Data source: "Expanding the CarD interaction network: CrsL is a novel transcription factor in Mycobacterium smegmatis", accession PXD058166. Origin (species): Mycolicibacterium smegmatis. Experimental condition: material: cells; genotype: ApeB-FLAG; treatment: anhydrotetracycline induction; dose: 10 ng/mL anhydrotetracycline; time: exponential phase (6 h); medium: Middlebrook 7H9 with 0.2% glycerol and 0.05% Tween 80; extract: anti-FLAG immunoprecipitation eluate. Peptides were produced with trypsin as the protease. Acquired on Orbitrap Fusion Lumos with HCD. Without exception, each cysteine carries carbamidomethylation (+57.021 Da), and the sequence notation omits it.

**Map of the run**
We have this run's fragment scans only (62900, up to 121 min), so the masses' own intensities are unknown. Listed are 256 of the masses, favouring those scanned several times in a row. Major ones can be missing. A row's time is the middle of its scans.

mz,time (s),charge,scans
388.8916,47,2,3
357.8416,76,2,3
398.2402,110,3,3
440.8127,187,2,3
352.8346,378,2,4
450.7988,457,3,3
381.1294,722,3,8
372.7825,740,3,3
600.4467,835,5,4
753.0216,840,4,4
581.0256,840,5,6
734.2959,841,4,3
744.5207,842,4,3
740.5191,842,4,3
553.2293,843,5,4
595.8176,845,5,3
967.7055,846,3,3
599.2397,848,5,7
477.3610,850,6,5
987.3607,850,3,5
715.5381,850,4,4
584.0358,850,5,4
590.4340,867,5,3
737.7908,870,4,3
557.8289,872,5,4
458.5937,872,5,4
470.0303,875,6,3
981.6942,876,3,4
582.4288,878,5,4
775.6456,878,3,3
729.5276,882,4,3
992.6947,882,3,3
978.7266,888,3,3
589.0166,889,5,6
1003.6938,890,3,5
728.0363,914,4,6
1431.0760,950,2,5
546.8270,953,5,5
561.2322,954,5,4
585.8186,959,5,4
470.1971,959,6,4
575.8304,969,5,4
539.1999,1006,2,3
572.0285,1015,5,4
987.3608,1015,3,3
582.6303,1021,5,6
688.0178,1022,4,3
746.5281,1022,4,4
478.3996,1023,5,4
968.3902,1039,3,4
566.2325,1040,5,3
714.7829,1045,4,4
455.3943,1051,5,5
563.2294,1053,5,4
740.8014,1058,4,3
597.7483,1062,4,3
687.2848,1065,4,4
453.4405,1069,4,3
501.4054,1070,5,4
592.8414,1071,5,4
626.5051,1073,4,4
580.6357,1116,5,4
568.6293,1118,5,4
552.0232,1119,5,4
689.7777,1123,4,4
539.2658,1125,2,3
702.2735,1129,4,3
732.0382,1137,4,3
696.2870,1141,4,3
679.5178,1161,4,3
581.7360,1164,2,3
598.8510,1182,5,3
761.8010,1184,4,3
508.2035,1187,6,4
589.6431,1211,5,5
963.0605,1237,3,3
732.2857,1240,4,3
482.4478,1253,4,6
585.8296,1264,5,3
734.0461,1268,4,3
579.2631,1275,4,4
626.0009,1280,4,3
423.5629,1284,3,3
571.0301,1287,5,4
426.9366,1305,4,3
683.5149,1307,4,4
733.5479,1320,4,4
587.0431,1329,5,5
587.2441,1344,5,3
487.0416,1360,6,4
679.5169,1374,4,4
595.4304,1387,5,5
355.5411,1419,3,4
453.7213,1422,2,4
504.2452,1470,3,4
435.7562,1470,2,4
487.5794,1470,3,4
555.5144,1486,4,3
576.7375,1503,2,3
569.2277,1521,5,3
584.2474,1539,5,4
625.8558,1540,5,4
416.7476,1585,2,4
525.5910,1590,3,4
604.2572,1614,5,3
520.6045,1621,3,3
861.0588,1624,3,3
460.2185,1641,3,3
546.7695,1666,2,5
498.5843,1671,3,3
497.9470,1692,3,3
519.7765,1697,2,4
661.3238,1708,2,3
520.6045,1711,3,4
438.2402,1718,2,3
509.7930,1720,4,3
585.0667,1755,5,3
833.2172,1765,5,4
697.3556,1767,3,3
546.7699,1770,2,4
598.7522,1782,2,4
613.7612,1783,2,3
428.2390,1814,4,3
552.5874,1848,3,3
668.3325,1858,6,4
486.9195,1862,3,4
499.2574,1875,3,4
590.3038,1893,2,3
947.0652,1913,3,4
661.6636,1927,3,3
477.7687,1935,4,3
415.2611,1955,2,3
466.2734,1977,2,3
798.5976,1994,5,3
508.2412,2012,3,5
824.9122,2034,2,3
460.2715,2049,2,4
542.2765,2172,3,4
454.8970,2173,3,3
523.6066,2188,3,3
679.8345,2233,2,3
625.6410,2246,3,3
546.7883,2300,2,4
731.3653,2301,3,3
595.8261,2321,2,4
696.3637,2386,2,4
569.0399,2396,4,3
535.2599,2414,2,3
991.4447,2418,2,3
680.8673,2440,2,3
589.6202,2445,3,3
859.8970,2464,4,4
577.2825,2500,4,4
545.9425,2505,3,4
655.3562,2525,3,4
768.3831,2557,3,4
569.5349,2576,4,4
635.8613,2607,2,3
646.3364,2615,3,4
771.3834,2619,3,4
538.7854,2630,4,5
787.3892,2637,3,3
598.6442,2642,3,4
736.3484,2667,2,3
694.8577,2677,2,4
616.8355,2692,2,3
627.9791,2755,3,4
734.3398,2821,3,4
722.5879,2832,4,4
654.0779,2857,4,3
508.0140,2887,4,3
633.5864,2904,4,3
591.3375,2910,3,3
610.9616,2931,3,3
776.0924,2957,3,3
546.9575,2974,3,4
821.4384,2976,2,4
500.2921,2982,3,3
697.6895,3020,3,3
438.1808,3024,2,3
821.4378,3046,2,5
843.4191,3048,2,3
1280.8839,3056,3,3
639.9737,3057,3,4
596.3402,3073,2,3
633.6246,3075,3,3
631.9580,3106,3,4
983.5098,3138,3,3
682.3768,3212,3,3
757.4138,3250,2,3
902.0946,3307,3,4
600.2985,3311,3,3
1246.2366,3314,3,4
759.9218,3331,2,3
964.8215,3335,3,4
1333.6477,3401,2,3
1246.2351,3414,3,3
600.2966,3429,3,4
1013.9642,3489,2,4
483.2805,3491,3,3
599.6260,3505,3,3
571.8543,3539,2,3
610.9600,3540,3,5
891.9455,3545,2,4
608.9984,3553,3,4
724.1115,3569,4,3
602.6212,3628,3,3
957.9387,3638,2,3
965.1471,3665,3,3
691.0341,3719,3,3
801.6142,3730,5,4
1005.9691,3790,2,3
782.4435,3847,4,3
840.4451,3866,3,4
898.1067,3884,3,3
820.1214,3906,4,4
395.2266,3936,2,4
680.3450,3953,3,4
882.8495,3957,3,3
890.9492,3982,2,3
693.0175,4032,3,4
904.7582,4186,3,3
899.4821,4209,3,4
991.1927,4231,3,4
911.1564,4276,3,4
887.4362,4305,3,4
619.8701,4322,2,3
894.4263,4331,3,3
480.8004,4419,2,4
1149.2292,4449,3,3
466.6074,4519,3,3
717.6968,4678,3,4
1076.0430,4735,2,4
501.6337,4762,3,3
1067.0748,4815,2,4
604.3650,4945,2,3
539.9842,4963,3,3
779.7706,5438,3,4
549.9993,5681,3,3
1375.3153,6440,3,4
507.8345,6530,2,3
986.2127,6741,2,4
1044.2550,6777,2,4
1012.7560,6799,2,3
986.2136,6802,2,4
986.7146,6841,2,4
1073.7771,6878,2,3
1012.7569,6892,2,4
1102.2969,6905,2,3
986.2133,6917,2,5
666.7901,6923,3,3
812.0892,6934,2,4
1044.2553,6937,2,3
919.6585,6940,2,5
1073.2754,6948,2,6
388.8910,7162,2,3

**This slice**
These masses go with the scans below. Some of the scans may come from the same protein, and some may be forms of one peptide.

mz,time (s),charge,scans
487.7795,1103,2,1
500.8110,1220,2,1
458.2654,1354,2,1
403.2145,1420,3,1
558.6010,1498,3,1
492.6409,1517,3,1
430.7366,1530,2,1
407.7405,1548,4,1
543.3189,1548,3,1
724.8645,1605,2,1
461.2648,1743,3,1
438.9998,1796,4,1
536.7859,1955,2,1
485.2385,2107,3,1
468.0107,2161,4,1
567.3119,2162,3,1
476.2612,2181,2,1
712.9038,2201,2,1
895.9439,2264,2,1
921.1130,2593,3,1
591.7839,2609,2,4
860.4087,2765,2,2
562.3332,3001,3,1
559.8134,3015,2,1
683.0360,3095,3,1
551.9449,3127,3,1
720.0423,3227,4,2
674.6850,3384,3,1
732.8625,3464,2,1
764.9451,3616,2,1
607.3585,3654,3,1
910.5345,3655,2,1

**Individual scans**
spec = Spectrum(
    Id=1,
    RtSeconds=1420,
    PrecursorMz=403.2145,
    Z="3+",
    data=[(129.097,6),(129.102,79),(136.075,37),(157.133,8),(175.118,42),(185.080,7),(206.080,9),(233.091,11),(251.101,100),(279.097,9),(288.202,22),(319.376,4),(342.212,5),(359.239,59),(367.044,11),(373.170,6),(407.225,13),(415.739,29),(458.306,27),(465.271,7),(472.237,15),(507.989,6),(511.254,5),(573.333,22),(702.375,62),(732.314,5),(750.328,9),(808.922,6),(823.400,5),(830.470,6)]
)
Fragment assignments:
Y immonium	136.075
y1+	175.118
a2+	251.101
b2+	279.097
y2+	288.202
y3-NH3+	342.212
y3+	359.239
int(KED)	373.170
y7-NH3++	407.225
y7++	415.739
y4+	458.306
y8++	465.271
int(VKED)	472.237
y5+	573.333
y6+	702.375
b6-H2O+	732.314
b6+	750.328
y7+	830.470
Match: DYVKEDVAIR
Assignment confidence: firm, 99%

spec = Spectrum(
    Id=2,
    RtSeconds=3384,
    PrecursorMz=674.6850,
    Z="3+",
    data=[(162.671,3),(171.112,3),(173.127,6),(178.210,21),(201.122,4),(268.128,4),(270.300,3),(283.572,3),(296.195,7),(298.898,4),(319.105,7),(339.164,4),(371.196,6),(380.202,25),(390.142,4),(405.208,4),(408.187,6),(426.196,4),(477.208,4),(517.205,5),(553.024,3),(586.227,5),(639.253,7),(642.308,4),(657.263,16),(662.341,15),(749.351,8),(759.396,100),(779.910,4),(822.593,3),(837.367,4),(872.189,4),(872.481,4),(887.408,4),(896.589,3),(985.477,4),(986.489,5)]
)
Fragment assignments:
a2+	173.127
b2+	201.122
b3-H2O+	296.195
y7-H2O++	371.196
y7++	380.202
y3+	405.208
y6+	662.341
y7+	759.396
y8+	872.481
b10-H2O+	985.477
Match: VTIIDSGSTEFLPGSLTER
Assignment confidence: good, 90%

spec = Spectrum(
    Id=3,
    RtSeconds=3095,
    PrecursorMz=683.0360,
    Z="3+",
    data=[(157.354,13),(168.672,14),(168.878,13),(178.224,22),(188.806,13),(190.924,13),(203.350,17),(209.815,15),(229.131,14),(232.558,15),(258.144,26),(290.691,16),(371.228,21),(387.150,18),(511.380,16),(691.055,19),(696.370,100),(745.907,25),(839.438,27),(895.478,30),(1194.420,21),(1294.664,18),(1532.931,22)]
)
Fragment assignments:
b3+	258.144
b4+	371.228
y13++	696.370
y14++	745.907
y17++	895.478
Match: SGLLDAVPQSHLLDAGAINR
Assignment confidence: good, 90%

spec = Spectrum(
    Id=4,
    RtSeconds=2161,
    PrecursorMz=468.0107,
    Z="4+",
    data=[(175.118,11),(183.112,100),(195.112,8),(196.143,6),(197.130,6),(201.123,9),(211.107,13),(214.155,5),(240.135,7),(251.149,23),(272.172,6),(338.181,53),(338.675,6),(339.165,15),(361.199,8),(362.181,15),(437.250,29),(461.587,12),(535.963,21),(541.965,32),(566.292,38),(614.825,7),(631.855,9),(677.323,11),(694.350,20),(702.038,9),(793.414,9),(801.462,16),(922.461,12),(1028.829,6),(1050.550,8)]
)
Fragment assignments:
y1+	175.118
a2+	201.123
b2-H2O+	211.107
int(IH)	251.149
y2+	338.181
y5-H2O++	338.675
b3-H2O+	339.165
y3+	437.250
y4+	566.292
y10++	631.855
y5-NH3+	677.323
y5+	694.350
y6+	793.414
b7-H2O+	801.462
y7+	922.461
y8+	1050.550
Match: EVQIHLVKEVQEVYR
Assignment confidence: firm, 99%

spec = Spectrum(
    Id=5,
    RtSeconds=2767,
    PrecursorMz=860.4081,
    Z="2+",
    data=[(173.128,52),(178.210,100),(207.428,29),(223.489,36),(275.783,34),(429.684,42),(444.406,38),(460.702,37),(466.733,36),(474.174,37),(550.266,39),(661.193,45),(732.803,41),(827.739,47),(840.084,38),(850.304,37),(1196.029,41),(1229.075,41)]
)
Fragment assignments: none made
Match: unidentified

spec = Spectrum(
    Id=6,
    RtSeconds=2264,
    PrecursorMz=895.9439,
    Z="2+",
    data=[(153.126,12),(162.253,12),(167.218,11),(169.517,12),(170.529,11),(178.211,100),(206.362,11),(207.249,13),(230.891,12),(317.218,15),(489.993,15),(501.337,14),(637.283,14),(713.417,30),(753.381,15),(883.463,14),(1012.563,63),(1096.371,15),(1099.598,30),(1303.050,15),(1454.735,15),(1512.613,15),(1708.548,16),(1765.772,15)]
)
Fragment assignments:
y3+	317.218
y5+	501.337
y7+	713.417
y10+	1012.563
y11+	1099.598
Match: INGEDYSPTTPDALVAK
Assignment confidence: good, 90%

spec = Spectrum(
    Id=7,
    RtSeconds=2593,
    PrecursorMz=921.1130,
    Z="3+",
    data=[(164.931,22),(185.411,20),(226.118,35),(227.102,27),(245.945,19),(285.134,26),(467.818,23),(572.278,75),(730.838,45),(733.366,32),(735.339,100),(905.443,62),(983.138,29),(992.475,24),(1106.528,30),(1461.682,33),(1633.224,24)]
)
Fragment assignments:
int(QP)	226.118
int(PE)	227.102
b2+	285.134
y5+	572.278
y13++	730.838
b6+	733.366
y6+	735.339
y8+	905.443
y9+	992.475
y10+	1106.528
Match: FHTALYTPELQPQENSGIYPDNAR
Assignment confidence: good, 90%

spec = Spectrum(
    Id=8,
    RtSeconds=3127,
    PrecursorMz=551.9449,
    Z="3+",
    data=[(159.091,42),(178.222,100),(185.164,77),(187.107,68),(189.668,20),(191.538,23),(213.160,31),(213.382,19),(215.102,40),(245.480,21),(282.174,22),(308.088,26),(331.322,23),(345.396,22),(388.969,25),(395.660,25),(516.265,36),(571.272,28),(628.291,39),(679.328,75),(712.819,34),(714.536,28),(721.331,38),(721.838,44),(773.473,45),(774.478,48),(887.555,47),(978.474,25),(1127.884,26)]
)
Fragment assignments:
W immonium	159.091
a2+	185.164
b2+	213.160
y4+	516.265
y9++	571.272
y11++	628.291
y5+	679.328
y12-NH3++	712.819
y12++	721.331
y12++ isotope	721.838
y8+	978.474
Match: IVWGGYDAIYHFGR
Assignment confidence: good, 90%

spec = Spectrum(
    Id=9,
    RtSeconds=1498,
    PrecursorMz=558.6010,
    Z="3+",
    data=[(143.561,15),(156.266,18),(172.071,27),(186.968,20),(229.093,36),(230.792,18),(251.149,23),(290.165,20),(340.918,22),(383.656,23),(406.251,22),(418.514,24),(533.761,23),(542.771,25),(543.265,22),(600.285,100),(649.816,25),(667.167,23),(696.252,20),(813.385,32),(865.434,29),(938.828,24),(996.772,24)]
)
Fragment assignments:
b2+	172.071
b3+	229.093
y11-H2O++	533.761
y11++	542.771
y12++	600.285
y13++	649.816
y8+	813.385
Match: NGGFVDASLTHGAENGK
Assignment confidence: good, 90%

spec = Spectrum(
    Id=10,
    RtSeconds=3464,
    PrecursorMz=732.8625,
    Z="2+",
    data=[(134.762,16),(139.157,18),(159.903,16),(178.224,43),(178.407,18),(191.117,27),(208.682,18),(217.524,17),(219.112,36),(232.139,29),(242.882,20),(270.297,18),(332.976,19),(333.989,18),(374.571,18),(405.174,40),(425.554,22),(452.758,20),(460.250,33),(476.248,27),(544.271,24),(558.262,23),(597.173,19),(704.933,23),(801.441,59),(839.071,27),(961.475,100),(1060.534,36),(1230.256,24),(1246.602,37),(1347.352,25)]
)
Fragment assignments:
a2+	191.117
b2+	219.112
y2+	232.139
b4+	405.174
y4+	460.250
y7+	801.441
y8+	961.475
y9+	1060.534
y11+	1246.602
Match: FAADVCLDLLDGR
Assignment confidence: firm, 99%

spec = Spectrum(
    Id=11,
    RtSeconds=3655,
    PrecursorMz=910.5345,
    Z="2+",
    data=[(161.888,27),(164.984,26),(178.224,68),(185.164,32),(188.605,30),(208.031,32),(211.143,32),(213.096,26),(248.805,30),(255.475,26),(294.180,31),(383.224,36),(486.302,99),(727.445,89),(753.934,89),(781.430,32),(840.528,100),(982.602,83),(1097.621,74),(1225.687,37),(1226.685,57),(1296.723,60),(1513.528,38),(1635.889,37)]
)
Fragment assignments:
a2+	185.164
int(PL)	211.143
y4+	486.302
y7+	727.445
y15++	753.934
y8+	840.528
y10+	982.602
y11+	1097.621
y12+	1225.687
y13+	1296.723
Match: LVTPLAQDAALGALPTLR
Assignment confidence: good, 90%

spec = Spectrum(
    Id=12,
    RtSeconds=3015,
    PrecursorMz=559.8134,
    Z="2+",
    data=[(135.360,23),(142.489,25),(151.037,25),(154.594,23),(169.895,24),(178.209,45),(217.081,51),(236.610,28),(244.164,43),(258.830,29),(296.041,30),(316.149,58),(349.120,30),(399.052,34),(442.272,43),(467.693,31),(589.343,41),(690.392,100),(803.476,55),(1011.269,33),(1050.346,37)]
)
Fragment assignments:
b2+	217.081
b3+	316.149
y4+	442.272
y5+	589.343
y6+	690.392
y7+	803.476
Match: TDVLTFGPLR
Assignment confidence: firm, 99%

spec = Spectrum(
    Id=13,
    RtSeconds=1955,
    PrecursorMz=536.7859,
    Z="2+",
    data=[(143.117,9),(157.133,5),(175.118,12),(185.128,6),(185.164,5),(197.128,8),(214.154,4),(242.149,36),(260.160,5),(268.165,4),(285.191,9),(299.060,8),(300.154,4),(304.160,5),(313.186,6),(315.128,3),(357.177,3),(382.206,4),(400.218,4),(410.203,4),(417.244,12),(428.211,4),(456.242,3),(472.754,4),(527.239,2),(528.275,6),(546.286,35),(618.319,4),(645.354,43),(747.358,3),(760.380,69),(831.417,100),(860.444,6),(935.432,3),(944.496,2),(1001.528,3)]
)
Fragment assignments:
int(IA-CO)	157.133
y1+	175.118
int(IA)	185.128
a3+	214.154
b3+	242.149
a4+	285.191
int(IAD)	300.154
y2+	304.160
b4+	313.186
int(GIAD)	357.177
y3-NH3+	400.218
b5-H2O+	410.203
y3+	417.244
b5+	428.211
y8++	472.754
prec-NH3++	528.275
y4+	546.286
y5+	645.354
y6+	760.380
y7+	831.417
y8+	944.496
y9+	1001.528
Match: AGIADVEIER
Assignment confidence: firm, 99%

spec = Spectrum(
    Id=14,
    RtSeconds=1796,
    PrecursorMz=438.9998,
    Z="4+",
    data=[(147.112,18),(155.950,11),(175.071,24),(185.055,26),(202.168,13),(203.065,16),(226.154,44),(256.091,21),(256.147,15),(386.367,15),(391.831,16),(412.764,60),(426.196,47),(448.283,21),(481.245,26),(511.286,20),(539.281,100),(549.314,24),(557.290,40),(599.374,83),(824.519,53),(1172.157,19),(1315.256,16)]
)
Fragment assignments:
y1+	147.112
int(DS-CO)	175.071
int(DS-H2O)	185.055
int(DS)	203.065
int(PK)	226.154
y7++	412.764
b4-H2O+	426.196
y8++	448.283
b5-H2O+	539.281
y10++	549.314
b5+	557.290
y5+	599.374
y7+	824.519
Match: EAKDLVDSAPKPLLEK
Assignment confidence: good, 90%

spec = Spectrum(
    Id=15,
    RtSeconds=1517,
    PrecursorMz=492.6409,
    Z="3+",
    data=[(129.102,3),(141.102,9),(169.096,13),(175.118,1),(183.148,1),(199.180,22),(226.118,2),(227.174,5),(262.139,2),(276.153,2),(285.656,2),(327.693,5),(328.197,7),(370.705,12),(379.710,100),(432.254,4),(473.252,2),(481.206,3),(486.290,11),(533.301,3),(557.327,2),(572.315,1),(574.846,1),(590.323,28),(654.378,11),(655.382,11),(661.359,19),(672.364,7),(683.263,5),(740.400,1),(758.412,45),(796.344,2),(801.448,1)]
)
Fragment assignments: none made
Match: unassigned

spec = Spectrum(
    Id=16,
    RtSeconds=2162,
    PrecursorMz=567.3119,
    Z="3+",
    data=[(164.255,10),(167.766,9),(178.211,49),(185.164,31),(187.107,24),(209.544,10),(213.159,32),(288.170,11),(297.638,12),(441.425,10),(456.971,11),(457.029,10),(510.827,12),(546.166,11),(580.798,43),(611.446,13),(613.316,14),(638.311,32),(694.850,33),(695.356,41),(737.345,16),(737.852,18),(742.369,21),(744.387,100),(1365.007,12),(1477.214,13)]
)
Fragment assignments:
a2+	185.164
b2+	213.159
y11++	580.798
y12++	638.311
y13++	694.850
y13++ isotope	695.356
y14++	744.387
Match: IVVIDSNRVGWAASGR
Assignment confidence: good, 90%

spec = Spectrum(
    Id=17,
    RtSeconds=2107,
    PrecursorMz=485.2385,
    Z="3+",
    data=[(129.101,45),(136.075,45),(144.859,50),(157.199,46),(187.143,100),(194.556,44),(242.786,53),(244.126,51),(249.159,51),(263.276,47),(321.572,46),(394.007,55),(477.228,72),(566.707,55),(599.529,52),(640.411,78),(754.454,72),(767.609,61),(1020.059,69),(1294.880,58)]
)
Fragment assignments: none made
Match: no peptide assigned

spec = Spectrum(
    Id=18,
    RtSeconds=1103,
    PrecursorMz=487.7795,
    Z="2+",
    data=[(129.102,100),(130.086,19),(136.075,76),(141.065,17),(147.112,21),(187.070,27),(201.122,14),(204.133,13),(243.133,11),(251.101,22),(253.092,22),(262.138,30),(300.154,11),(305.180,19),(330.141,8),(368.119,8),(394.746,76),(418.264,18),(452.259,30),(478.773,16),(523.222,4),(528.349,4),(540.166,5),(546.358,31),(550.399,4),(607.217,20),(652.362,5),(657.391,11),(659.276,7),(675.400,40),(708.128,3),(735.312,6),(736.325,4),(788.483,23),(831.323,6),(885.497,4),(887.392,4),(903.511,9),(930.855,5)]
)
Fragment assignments:
y1-H2O+	129.102
y1-NH3+	130.086
y1+	147.112
b2+	187.070
y4-NH3++	201.122
y2+	204.133
int(LE)	243.133
b3+	300.154
y3+	305.180
y7++	394.746
y4+	418.264
y8++	452.259
prec-H2O++	478.773
y5-H2O+	528.349
y5+	546.358
b6-H2O+	652.362
y6-H2O+	657.391
y6+	675.400
y7+	788.483
y8-H2O+	885.497
y8+	903.511
Match: ADLEKLTGK
Assignment confidence: firm, 99%

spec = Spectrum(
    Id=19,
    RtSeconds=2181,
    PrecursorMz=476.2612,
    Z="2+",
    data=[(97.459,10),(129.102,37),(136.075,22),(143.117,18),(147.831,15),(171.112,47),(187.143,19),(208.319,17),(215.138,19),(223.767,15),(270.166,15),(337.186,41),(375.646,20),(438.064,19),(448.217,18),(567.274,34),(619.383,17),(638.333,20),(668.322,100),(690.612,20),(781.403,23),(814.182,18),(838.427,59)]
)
Fragment assignments:
y1-H2O+	129.102
a2+	143.117
b2+	171.112
int(IT-CO)	187.143
int(IT)	215.138
y2+	337.186
y3-H2O+	448.217
y4+	567.274
y5+	668.322
y6+	781.403
y7+	838.427
Match: LGITTEW[Trp->Kynurenin]K
Assignment confidence: good, 90%

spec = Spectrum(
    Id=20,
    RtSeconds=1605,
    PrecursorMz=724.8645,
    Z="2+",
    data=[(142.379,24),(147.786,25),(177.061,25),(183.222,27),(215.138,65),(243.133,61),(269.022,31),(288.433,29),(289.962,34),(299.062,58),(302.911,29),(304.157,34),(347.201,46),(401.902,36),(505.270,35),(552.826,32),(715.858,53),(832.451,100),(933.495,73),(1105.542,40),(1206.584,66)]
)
Fragment assignments:
a2+	215.138
b2+	243.133
y3+	347.201
prec-H2O++	715.858
y8+	832.451
y9+	933.495
y11+	1105.542
y12+	1206.584
Match: IETGDTGDTVITAR
Assignment confidence: good, 90%

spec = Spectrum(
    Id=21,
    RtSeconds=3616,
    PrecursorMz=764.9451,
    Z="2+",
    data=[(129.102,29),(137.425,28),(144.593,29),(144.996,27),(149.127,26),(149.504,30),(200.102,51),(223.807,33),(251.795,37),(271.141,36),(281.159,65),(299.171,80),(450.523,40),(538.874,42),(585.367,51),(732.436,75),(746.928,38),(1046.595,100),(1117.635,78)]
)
Fragment assignments:
b2+	200.102
b3-H2O+	281.159
b3+	299.171
y5+	585.367
y6+	732.436
y9+	1046.595
y10+	1117.635
Match: QAVLATNVFPSLLR
Assignment confidence: good, 90%

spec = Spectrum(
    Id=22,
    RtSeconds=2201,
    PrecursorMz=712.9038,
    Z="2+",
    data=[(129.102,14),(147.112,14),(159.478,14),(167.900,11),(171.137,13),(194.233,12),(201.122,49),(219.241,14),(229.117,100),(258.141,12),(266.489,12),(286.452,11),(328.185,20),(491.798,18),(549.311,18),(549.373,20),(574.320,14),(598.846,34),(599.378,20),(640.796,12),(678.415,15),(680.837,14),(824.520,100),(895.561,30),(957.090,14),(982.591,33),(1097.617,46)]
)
Relative to scan 14, this peptide measures about 328.18 Da lighter. The peaks in common include that scan's y1+, y5+, y7+ and y10++. Shifted by that mass: scan 14's b5+ to 229.117 (b2+ here).
Fragment assignments:
y1-H2O+	129.102
y1+	147.112
a2+	201.122
b2+	229.117
y2-H2O+	258.141
b3+	328.185
y9++	491.798
y10++	549.311
int(PKPLL)	549.373
y11++	598.846
y5+	599.378
int(PKPLLE)	678.415
y7+	824.520
y8+	895.561
y9+	982.591
y10+	1097.617
Match: DLVDSAPKPLLEK
Assignment confidence: firm, 99%

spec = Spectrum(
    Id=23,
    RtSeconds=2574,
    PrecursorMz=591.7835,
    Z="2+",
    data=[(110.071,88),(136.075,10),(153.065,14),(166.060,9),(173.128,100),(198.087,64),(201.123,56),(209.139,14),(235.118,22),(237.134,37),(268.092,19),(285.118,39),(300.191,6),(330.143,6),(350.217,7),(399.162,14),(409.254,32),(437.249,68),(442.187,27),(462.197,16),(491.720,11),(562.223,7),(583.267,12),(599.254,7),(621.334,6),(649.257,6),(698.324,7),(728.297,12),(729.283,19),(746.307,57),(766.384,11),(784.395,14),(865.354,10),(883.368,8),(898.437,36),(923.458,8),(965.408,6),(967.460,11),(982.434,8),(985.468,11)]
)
Fragment assignments: none made
Match: unidentified

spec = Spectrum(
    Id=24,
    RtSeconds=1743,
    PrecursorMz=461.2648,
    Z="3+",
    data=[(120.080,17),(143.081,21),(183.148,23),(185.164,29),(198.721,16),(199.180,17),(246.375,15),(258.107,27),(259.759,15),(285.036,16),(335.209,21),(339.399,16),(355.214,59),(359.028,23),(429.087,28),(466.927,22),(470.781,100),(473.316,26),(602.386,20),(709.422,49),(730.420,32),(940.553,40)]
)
Fragment assignments:
b2+	143.081
b3+	258.107
y8++	470.781
y4+	473.316
y6+	730.420
y8+	940.553
Match: AADALPIEQVAKR
Assignment confidence: good, 90%

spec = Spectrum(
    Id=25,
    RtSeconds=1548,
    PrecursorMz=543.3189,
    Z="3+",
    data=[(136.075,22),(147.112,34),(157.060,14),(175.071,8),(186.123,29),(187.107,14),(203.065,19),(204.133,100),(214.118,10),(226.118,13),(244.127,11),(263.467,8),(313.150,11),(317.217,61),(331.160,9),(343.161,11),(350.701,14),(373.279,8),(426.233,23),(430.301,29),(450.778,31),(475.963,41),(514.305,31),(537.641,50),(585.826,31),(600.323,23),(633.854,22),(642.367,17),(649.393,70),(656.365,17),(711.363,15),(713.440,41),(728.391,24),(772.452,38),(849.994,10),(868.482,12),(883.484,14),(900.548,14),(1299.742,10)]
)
Fragment assignments:
y1+	147.112
a2+	175.071
y2-H2O+	186.123
y2-NH3+	187.107
b2+	203.065
y2+	204.133
int(NV)	214.118
int(DK)	244.127
b3-H2O+	313.150
y3+	317.217
b3+	331.160
int(ENV)	343.161
b4-H2O+	426.233
y4+	430.301
y8++	450.778
y13+++	475.963
y14+++	514.305
prec-NH3+++	537.641
y12++	649.393
b12++	656.365
b7-NH3+	711.363
y13++	713.440
b7+	728.391
y7+	772.452
y8+	900.548
Match: SDKLNGLKENVIIGK
Assignment confidence: firm, 99%

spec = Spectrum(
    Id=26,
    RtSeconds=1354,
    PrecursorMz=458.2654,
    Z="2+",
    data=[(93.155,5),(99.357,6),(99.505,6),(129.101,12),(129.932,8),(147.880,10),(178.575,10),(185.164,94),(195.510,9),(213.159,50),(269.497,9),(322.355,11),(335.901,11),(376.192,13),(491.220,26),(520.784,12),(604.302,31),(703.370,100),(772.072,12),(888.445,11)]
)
Fragment assignments:
a2+	185.164
b2+	213.159
y3+	376.192
y4+	491.220
y5+	604.302
y6+	703.370
Match: IVVIDSNR
Assignment confidence: firm, 99%

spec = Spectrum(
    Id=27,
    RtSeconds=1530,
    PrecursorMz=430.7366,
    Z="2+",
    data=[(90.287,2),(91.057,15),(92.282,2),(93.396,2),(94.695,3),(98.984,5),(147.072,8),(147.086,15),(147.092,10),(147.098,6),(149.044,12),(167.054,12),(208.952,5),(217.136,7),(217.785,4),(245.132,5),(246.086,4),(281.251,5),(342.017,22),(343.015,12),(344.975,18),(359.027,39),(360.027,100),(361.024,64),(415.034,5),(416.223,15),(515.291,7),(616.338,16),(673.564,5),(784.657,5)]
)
Fragment assignments:
a2+	217.136
b2+	245.132
y4+	416.223
y5+	515.291
y6+	616.338
Match: MLTVPGSR
Assignment confidence: good, 90%

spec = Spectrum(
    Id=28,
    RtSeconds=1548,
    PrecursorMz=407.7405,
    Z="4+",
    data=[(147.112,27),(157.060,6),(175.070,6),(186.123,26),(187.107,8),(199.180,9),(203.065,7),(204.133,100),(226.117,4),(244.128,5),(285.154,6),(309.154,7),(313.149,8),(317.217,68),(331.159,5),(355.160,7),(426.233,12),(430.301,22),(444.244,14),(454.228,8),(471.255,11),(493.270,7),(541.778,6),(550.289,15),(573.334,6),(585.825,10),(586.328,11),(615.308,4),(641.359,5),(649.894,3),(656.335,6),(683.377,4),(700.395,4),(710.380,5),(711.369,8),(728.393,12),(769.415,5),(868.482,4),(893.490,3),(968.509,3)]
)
The same neutral mass as scan 25, at another charge and at about the same time. Shared peaks include scan 25's b2+, b3+, b7+, y1+, y2+, y3+ and y4+.
Fragment assignments:
y1+	147.112
a2+	175.070
y2-H2O+	186.123
y2-NH3+	187.107
b2+	203.065
y2+	204.133
int(DK)	244.128
int(LNG)	285.154
b3-H2O+	313.149
y3+	317.217
b3+	331.159
b4-H2O+	426.233
y4+	430.301
b4+	444.244
int(DKLN)	471.255
b9++	493.270
b10-NH3++	541.778
b10++	550.289
b6+	615.308
a7+	700.395
b7-H2O+	710.380
b7-NH3+	711.369
b7+	728.393
b9-NH3+	968.509
Match: SDKLNGLKENVIIGK
Assignment confidence: firm, 99%

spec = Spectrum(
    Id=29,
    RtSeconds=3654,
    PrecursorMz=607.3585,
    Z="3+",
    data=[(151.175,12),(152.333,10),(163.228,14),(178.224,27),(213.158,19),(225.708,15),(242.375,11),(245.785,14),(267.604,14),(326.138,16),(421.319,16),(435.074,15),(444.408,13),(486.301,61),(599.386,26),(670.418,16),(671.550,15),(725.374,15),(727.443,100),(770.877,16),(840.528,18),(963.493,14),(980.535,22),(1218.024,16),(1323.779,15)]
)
Same neutral mass as scan 11, in a different charge state and at about the same time. Recurring here: that scan's y4+, y7+ and y8+.
Fragment assignments:
b2+	213.158
y4+	486.301
y5+	599.386
y6+	670.418
y7+	727.443
y8+	840.528
b10+	980.535
Match: LVTPLAQDAALGALPTLR
Assignment confidence: good, 90%

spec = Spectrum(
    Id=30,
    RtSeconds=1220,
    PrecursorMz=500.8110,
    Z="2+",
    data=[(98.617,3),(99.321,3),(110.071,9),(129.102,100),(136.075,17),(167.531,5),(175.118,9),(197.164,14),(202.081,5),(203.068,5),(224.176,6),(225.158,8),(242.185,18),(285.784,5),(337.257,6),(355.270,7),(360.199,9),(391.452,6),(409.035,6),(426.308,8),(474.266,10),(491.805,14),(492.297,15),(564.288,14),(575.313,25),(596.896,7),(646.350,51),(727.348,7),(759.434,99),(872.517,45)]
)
Fragment assignments:
y1+	175.118
b2-H2O+	224.176
b2-NH3+	225.158
b2+	242.185
b3-H2O+	337.257
b3+	355.270
b4+	426.308
y4+	474.266
prec-H2O++	491.805
prec-NH3++	492.297
y5+	575.313
y6+	646.350
y7+	759.434
y8+	872.517
Match: KLLATGLER
Assignment confidence: firm, 99%

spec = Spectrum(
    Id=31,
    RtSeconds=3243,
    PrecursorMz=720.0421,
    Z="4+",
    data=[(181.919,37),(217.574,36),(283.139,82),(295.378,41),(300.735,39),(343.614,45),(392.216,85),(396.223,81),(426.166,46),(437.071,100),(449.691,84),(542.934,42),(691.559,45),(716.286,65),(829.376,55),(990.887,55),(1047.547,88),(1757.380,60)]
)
Fragment assignments: none made
Match: no peptide assigned

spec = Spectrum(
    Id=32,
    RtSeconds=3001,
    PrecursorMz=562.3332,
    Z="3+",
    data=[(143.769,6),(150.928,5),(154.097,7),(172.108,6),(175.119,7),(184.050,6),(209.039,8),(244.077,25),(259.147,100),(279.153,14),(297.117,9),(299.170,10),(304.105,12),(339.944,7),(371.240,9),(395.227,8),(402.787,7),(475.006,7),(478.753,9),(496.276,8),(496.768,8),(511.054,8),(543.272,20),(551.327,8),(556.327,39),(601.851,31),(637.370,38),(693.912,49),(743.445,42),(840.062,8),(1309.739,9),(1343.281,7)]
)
Fragment assignments:
a2+	172.108
y1+	175.119
b3+	299.170
y6++	371.240
b4-NH3+	395.227
y9++	551.327
prec-H2O+++	556.327
y10++	601.851
y11++	637.370
y12++	693.912
y13++	743.445
Match: QAVLATNVFPSLLRR
Assignment confidence: firm, 99%

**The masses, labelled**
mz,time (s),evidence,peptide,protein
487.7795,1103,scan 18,ADLEKLTGK,rpsC
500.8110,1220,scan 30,KLLATGLER,rpsC
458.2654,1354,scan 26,IVVIDSNR,Oxidoreductase (A0QYH8)
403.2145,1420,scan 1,DYVKEDVAIR,rpsC
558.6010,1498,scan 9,NGGFVDASLTHGAENGK,Oxidoreductase (A0QYH8)
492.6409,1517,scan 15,not assigned,-
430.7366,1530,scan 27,MLTVPGSR,Short-chain dehydrogenase/reductase SDR (I7FX58)
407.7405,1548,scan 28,SDKLNGLKENVIIGK,rpoC
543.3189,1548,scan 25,SDKLNGLKENVIIGK,rpoC
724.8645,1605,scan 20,IETGDTGDTVITAR,Oxidoreductase (A0QYH8)
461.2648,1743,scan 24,AADALPIEQVAKR,fgd
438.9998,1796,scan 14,EAKDLVDSAPKPLLEK,rplL
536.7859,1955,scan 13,AGIADVEIER,rpsC
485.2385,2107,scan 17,not assigned,-
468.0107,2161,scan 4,EVQIHLVKEVQEVYR,rpoC
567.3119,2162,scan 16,IVVIDSNRVGWAASGR,Oxidoreductase (A0QYH8)
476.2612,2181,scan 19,LGITTEW[Trp->Kynurenin]K,rpsC
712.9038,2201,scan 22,DLVDSAPKPLLEK,rplL
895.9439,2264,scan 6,INGEDYSPTTPDALVAK,Serine-threonine protein kinase (A0QV12)
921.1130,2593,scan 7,FHTALYTPELQPQENSGIYPDNAR,Serine-threonine protein kinase (A0QV12)
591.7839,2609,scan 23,not assigned,-
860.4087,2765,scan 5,not assigned,-
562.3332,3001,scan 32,QAVLATNVFPSLLRR,Oxidoreductase (A0QYH8)
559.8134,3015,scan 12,TDVLTFGPLR,"Limonene-1,2-epoxide hydrolase (I7FC36)"
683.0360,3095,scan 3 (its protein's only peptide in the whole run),SGLLDAVPQSHLLDAGAINR,eccCb1 (rests on one peptide)
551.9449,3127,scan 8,IVWGGYDAIYHFGR,Oxidoreductase (A0QYH8)
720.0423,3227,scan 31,not assigned,-
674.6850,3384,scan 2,VTIIDSGSTEFLPGSLTER,rpoC
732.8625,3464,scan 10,FAADVCLDLLDGR,Oxidoreductase (A0QYH8)
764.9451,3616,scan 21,QAVLATNVFPSLLR,Oxidoreductase (A0QYH8)
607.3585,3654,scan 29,LVTPLAQDAALGALPTLR,Short-chain dehydrogenase/reductase SDR (I7FX58)
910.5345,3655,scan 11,LVTPLAQDAALGALPTLR,Short-chain dehydrogenase/reductase SDR (I7FX58)

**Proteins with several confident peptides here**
- Scans 1, 13, 18, 19 and 30: 5 peptides of Small ribosomal subunit protein uS3 (rpsC, A0QSD7). These scans cover residues 12-19, 30-58 and 88-96 of its 275 residues.
- Scans 2, 4, 25 and 28: 3 peptides of DNA-directed RNA polymerase subunit beta' (rpoC, A0QS66). These scans cover residues 1130-1144, 1166-1184 and 1243-1257 of its 1317 residues.
- Scans 6 and 7: 2 peptides of Serine-threonine protein kinase (MSMEG_2410, A0QV12). These scans cover residues 148-171 and 215-231 of its 242 residues.
- Scans 8, 9, 10, 16, 20, 21, 26 and 32: 8 peptides of Oxidoreductase (MSMEG_3663, A0QYH8). These scans cover residues 71-103, 232-260, 312-325 and 399-411 of its 471 residues.
- Scans 11, 27 and 29: 2 peptides of Short-chain dehydrogenase/reductase SDR (MSMEI_0857, I7FX58). These scans cover residues 137-144 and 224-241 of its 305 residues.
- Scans 14 and 22: 2 peptides of Large ribosomal subunit protein bL12 (rplL, I7G5C1). These scans cover residues 92-107 of its 130 residues.